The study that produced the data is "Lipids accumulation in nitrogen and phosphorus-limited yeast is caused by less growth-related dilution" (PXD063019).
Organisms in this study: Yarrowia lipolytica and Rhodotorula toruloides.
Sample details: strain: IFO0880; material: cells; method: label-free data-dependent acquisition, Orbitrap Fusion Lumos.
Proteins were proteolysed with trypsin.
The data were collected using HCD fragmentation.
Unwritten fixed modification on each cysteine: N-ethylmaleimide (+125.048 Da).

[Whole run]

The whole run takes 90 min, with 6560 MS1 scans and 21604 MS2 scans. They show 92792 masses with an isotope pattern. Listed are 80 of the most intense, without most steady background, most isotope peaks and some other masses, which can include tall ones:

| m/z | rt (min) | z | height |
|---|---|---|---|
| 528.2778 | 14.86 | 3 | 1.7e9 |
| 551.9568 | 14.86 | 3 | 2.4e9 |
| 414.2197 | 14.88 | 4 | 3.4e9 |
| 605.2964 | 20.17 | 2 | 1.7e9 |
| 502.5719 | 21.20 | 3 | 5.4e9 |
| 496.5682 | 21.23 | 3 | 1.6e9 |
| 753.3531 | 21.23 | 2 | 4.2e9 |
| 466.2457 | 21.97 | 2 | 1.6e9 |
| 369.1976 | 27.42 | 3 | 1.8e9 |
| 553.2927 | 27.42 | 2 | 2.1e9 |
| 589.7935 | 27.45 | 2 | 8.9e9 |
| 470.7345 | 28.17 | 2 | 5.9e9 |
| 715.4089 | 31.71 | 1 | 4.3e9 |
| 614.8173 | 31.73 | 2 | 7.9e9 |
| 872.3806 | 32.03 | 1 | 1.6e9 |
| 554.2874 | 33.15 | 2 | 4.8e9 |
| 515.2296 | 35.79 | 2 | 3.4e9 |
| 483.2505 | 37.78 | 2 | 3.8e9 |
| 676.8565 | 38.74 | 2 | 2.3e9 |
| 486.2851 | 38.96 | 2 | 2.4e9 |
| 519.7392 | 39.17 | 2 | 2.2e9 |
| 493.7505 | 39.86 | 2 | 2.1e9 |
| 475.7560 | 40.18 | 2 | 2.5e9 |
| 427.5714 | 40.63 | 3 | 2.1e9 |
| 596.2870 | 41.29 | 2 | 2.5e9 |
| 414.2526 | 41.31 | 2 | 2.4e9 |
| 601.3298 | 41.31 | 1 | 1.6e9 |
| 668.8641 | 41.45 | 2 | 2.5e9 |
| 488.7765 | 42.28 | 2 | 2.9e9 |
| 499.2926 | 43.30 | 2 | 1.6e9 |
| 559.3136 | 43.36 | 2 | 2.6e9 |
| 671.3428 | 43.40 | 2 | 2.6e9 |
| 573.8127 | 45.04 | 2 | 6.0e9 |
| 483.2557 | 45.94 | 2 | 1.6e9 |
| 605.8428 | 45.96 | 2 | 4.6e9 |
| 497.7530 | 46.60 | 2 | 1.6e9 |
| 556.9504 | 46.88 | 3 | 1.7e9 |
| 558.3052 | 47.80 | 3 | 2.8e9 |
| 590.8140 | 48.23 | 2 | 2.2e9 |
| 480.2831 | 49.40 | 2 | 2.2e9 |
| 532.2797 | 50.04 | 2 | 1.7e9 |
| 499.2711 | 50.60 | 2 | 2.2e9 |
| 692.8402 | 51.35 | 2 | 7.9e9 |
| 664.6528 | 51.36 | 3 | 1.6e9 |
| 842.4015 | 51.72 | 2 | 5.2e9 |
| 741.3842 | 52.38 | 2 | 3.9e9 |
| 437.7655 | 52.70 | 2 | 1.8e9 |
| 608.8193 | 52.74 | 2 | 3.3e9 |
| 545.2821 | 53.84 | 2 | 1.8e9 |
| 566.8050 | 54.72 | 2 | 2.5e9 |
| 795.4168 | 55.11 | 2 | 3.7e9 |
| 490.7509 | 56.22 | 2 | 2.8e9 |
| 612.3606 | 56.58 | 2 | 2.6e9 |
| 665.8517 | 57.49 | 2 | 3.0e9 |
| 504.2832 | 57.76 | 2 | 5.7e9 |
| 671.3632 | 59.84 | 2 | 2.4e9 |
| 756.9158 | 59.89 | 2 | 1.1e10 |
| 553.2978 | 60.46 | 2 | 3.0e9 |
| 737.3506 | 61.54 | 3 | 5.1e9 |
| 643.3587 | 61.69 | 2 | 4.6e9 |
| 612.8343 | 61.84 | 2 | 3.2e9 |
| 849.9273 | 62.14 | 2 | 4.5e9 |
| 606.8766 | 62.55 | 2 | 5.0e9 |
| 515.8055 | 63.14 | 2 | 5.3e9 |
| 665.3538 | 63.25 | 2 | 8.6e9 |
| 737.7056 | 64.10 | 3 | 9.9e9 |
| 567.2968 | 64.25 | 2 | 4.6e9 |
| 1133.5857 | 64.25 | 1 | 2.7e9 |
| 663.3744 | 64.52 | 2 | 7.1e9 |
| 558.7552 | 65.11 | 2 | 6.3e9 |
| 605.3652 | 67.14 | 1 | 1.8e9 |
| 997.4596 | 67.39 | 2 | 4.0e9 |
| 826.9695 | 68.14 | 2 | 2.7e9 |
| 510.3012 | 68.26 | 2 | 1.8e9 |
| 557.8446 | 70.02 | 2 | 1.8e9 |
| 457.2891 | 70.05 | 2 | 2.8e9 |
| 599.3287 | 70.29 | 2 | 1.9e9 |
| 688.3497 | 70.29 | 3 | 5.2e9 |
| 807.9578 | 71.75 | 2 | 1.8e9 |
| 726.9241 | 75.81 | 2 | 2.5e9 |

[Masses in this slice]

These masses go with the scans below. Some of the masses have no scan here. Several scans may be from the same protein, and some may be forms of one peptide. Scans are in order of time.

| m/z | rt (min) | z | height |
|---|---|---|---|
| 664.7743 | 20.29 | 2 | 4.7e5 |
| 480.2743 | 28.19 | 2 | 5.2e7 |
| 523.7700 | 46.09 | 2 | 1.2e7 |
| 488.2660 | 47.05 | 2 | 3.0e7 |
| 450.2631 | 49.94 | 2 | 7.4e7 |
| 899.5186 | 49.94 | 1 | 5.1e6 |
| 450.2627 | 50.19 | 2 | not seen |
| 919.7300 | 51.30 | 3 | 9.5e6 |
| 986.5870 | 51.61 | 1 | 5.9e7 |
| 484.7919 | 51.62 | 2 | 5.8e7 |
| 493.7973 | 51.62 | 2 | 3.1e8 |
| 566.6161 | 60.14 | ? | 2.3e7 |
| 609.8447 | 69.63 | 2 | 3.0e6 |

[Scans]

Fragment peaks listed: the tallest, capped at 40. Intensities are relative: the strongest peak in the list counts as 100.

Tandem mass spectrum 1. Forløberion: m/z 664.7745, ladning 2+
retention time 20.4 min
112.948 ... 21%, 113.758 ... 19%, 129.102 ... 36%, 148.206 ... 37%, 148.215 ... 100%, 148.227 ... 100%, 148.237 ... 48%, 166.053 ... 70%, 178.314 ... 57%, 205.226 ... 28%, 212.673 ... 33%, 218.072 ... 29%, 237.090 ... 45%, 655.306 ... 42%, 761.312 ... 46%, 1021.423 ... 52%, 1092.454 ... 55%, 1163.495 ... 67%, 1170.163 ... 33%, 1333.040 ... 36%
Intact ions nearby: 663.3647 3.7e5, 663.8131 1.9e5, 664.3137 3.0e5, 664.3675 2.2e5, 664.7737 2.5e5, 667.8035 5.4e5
Assigned peaks: -
Candidates: unknown

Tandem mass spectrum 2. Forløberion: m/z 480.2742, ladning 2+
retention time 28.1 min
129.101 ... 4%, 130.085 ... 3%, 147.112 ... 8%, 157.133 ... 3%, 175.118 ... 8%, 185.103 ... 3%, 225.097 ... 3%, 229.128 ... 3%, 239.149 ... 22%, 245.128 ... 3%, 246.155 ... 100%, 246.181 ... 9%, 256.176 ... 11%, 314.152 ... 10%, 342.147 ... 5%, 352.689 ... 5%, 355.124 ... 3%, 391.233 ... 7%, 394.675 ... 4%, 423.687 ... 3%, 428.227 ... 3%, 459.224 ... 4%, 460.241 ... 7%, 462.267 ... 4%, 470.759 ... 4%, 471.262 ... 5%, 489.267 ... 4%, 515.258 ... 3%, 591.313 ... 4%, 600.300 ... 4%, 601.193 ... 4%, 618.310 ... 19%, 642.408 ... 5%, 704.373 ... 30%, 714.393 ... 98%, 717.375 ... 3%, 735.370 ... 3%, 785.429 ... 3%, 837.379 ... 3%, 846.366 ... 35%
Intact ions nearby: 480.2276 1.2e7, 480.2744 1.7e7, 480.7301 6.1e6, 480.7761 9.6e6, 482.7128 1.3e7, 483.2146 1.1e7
Assigned peaks:
m/z 246.16: y2
m/z 714.39: b6
m/z 704.37: y6
m/z 239.15: b2-NH3
m/z 256.18: b2
m/z 175.12: y1
m/z 352.69: y6^2
m/z 459.22: internal PFVD
m/z 785.43: b7
m/z 245.13: internal PF
m/z 229.13: y2-NH3
Candidates:
1. VRPFVDAR [75%]
2. another sequence or form [25%]
Source protein: alanine--glyoxylate transaminase (Rt10032_c06g2900, A0A511KES7), if the peptide is right

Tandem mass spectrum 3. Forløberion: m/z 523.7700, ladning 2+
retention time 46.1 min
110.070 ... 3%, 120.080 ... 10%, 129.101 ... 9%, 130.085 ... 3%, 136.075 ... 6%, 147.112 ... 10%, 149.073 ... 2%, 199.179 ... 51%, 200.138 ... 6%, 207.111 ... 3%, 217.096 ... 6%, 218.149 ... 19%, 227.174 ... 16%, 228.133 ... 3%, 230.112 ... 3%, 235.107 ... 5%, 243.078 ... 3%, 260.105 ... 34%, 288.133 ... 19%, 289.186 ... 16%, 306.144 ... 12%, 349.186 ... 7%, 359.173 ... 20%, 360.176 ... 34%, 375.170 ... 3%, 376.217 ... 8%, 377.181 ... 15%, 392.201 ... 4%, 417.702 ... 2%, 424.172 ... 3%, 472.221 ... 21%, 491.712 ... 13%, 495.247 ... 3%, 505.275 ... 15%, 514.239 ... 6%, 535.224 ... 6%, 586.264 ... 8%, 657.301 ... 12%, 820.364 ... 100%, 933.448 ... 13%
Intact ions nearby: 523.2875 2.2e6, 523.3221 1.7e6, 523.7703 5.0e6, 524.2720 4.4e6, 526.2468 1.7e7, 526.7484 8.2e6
Assigned peaks:
m/z 820.36: y6
m/z 199.18: a2
m/z 472.22: y3
m/z 227.17: b2
m/z 933.45: y7
m/z 657.30: y5
m/z 147.11: y1
m/z 129.10: y1-H2O
m/z 586.26: y4
m/z 136.08: Y immonium
m/z 235.11: internal YA
m/z 207.11: internal YA-CO
m/z 375.17: y2
m/z 130.09: y1-NH3
Candidates:
1. IIYANPCK [99%]
Source protein: ornithine decarboxylase (RHTO0S_14e03378g, A0A061BDG6)

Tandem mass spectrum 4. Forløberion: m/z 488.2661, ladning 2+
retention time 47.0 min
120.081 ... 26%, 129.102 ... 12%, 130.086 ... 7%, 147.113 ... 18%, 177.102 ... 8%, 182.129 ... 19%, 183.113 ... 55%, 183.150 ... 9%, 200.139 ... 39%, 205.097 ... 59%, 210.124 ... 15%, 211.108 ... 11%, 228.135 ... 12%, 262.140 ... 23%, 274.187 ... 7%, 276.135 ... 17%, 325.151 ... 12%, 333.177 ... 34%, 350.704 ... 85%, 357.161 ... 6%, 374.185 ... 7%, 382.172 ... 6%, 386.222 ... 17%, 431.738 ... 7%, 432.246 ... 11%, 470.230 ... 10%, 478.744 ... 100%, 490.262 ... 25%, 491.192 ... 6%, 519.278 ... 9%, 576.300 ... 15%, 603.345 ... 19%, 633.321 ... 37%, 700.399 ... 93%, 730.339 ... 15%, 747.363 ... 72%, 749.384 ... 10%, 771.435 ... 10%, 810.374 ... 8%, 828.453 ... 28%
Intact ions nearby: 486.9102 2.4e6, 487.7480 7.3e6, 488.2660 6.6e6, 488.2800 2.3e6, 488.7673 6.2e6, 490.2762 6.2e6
Assigned peaks:
m/z 700.40: y6
m/z 350.70: y6^2
m/z 205.10: b2
m/z 828.45: y8
m/z 120.08: F immonium
m/z 490.26: y4
m/z 603.35: y5
m/z 386.22: y7^2
m/z 276.14: b3
m/z 771.44: y7
m/z 177.10: a2
m/z 274.19: y2
Candidates:
1. FGAPLSEVR [99%]
Source protein: ornithine decarboxylase (RHTO0S_14e03378g, A0A061BDG6)

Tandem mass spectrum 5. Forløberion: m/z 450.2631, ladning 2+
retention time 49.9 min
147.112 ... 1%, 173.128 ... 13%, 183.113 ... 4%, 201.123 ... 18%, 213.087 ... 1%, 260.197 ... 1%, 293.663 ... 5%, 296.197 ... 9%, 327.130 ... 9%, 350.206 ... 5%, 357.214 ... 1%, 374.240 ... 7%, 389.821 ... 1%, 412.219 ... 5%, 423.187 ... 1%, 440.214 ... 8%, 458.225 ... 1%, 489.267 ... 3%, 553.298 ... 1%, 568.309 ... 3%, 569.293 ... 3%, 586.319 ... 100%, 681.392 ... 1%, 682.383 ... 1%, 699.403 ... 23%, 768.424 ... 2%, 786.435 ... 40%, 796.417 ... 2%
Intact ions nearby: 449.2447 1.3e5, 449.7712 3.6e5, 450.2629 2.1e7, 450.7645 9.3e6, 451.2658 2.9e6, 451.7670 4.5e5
Assigned peaks:
m/z 586.32: y5
m/z 786.44: y7
m/z 699.40: y6
m/z 201.12: b2
m/z 173.13: a2
m/z 296.20: b3-H2O
m/z 327.13: internal PDN
m/z 440.21: internal IPDN
m/z 374.24: y3
m/z 293.66: y5^2
m/z 350.21: y6^2
m/z 183.11: b2-H2O
m/z 489.27: y4
m/z 568.31: y5-H2O
m/z 569.29: y5-NH3
m/z 768.42: y7-H2O
m/z 681.39: y6-H2O
m/z 147.11: y1
m/z 260.20: y2
m/z 682.38: y6-NH3
m/z 213.09: internal PD
m/z 357.21: y3-NH3
Candidates:
1. ISIPDNLK [99%]
Source protein: Chromatin modification-related protein EAF3 (FGENESH: predicted gene_9.269, A0A0K3CK49)

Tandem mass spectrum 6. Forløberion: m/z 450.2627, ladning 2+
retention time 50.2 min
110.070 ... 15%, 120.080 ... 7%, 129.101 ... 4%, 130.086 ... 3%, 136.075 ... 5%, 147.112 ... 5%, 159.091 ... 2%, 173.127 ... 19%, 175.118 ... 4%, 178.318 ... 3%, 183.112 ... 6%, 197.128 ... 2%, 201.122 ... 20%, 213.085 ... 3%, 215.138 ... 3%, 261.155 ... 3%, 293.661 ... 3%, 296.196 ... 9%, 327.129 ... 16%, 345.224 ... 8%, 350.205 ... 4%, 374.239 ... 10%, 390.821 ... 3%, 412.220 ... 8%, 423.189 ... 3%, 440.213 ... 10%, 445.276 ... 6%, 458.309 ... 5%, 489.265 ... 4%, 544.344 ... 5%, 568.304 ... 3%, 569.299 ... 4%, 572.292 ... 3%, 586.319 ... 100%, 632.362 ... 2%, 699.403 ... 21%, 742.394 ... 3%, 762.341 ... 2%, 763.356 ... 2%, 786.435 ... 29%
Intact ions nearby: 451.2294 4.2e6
The same precursor as scan 5 and at about the same time. Recurring here: that scan's y1, y3, y4, y5, y5^2, y6, y6^2 and y7.
Assigned peaks:
m/z 586.32: y5
m/z 786.44: y7
m/z 699.40: y6
m/z 201.12: b2
m/z 173.13: a2
m/z 327.13: internal PDN
m/z 440.21: internal IPDN
m/z 374.24: y3
m/z 296.20: b3-H2O
m/z 183.11: b2-H2O
m/z 147.11: y1
m/z 569.30: y5-NH3
m/z 350.21: y6^2
m/z 489.27: y4
m/z 129.10: y1-H2O
m/z 293.66: y5^2
m/z 568.30: y5-H2O
m/z 213.09: internal PD
m/z 130.09: y1-NH3
Candidates:
1. ISIPDNLK [99%]
Source protein: Chromatin modification-related protein EAF3 (FGENESH: predicted gene_9.269, A0A0K3CK49)

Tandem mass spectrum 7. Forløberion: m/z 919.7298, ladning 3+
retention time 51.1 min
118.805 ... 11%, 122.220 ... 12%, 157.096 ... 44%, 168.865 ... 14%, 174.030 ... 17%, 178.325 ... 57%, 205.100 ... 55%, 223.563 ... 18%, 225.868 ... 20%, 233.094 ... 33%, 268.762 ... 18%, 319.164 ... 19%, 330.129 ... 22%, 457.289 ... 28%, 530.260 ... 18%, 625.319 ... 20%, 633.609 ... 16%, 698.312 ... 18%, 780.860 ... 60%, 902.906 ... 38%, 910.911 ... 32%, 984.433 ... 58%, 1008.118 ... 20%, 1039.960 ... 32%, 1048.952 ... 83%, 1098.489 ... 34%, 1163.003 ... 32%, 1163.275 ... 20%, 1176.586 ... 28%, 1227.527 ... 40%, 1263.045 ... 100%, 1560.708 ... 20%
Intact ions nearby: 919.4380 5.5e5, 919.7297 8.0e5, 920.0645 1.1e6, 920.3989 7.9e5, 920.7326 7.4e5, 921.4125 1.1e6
Assigned peaks:
m/z 1263.05: y22^2
m/z 1048.95: y18^2
m/z 780.86: y14^2
m/z 984.43: y17^2
m/z 205.10: a2
m/z 1227.53: y21^2
m/z 902.91: y16^2
m/z 1098.49: y19^2
m/z 233.09: b2
m/z 1039.96: y18-H2O^2
m/z 1163.00: y20^2
m/z 1176.59: y10
m/z 457.29: y4
m/z 330.13: internal AEE
m/z 1560.71: y14
Candidates:
1. TMAEEVEYEDGPDDQGQMFQRPGK [90%]
Source protein: quinol--cytochrome-c reductase (RHTO0S_01e16226g, A0A061AGC8)

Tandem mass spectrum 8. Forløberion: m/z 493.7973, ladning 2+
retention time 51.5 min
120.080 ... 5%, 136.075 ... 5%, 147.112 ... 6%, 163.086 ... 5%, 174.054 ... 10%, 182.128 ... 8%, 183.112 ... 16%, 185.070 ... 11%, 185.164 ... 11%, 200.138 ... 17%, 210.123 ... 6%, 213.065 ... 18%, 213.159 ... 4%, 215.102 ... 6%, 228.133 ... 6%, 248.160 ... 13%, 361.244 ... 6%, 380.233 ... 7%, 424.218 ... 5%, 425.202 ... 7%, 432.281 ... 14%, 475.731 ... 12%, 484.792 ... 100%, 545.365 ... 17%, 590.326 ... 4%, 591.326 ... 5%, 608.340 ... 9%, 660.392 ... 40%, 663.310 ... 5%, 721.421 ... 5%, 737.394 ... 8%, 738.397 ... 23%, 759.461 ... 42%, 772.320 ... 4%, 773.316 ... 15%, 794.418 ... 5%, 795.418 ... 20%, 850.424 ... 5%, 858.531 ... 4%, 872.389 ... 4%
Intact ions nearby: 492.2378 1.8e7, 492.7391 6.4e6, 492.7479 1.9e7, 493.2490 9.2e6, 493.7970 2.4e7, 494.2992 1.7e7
Assigned peaks:
m/z 484.79: prec-H2O^2
m/z 759.46: y7
m/z 660.39: y6
m/z 200.14: a2
m/z 545.37: y5
m/z 432.28: y4
m/z 248.16: y2
m/z 608.34: b6-H2O
m/z 380.23: y7^2
m/z 425.20: b4-NH3
m/z 210.12: b2-H2O
m/z 147.11: y1
m/z 228.13: b2
m/z 361.24: y3
m/z 215.10: internal VD
m/z 721.42: b7-H2O
m/z 424.22: b4-H2O
m/z 858.53: y8
Candidates:
1. QVVDLALTK [99%]
Source protein: alanine--glyoxylate transaminase (Rt10032_c06g2900, A0A511KES7)

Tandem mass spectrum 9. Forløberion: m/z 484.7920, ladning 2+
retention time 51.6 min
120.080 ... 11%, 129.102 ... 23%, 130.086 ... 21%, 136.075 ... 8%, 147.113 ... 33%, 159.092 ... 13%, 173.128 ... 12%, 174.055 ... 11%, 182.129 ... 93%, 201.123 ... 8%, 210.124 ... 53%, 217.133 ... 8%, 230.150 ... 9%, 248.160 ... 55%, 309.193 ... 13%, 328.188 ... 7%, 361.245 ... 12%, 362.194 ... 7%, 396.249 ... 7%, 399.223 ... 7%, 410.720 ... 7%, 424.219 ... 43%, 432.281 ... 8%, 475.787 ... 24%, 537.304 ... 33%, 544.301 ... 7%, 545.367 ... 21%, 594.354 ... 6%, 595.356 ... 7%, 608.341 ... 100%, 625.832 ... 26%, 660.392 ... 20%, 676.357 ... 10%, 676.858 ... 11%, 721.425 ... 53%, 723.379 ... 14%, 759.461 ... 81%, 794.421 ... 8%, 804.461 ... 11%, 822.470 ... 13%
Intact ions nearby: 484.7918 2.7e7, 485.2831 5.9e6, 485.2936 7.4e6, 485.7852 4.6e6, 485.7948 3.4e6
Assigned peaks: -
Candidates: no reliable match

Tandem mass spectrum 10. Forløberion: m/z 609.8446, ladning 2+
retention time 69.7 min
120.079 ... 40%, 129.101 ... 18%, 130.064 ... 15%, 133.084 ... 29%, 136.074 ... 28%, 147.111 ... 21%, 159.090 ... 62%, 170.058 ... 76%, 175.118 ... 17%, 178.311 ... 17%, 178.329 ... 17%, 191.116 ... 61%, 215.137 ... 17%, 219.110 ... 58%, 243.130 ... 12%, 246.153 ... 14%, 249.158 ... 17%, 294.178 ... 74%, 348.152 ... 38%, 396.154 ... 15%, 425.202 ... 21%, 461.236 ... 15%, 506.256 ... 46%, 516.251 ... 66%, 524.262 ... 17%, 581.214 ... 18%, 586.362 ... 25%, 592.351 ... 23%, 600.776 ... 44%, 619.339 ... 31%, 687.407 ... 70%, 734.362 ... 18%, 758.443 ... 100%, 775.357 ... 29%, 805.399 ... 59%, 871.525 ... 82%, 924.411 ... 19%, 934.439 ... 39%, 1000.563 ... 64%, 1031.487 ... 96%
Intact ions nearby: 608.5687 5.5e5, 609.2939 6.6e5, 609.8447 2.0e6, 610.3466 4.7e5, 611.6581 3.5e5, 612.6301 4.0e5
Assigned peaks:
m/z 758.44: y7
m/z 871.53: y8
m/z 687.41: y6
m/z 1000.56: y9
m/z 191.12: a2
m/z 219.11: b2
m/z 120.08: F immonium
m/z 348.15: b3
m/z 586.36: y5
m/z 175.12: y1
m/z 461.24: b4
m/z 246.15: y2
Candidates:
1. AFELATNIIAR [99%]
Source protein: ornithine decarboxylase (RHTO0S_14e03378g, A0A061BDG6)

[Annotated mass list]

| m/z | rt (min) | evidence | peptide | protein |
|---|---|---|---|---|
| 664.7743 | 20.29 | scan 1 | unlabelled | - |
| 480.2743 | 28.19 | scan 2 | VRPFVDAR (uncertain) | alanine--glyoxylate transaminase (A0A511KES7), if the peptide is right |
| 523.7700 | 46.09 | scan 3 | IIYANPCK | ornithine decarboxylase (A0A061BDG6) |
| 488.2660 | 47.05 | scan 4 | FGAPLSEVR | ornithine decarboxylase (A0A061BDG6) |
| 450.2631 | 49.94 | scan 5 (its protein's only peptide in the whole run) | ISIPDNLK | Chromatin modification-related protein EAF3 (A0A0K3CK49) (rests on one peptide) |
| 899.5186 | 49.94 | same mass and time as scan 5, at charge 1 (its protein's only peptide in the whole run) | ISIPDNLK | Chromatin modification-related protein EAF3 (A0A0K3CK49) (rests on one peptide) |
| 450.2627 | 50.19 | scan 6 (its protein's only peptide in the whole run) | ISIPDNLK | Chromatin modification-related protein EAF3 (A0A0K3CK49) (rests on one peptide) |
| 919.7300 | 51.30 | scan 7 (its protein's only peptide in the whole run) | TMAEEVEYEDGPDDQGQMFQRPGK | quinol--cytochrome-c reductase (A0A061AGC8) (rests on one peptide) |
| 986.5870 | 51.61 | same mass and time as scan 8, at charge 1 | QVVDLALTK | alanine--glyoxylate transaminase (A0A511KES7) |
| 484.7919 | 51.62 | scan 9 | unlabelled | - |
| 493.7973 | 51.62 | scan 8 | QVVDLALTK | alanine--glyoxylate transaminase (A0A511KES7) |
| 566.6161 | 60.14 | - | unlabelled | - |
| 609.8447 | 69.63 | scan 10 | AFELATNIIAR | ornithine decarboxylase (A0A061BDG6) |

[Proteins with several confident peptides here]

- Scans 3, 4 and 10: 3 peptides of ornithine decarboxylase (RHTO0S_14e03378g, A0A061BDG6). These scans cover residues 193-200, 255-263 and 366-376 of its 528 residues.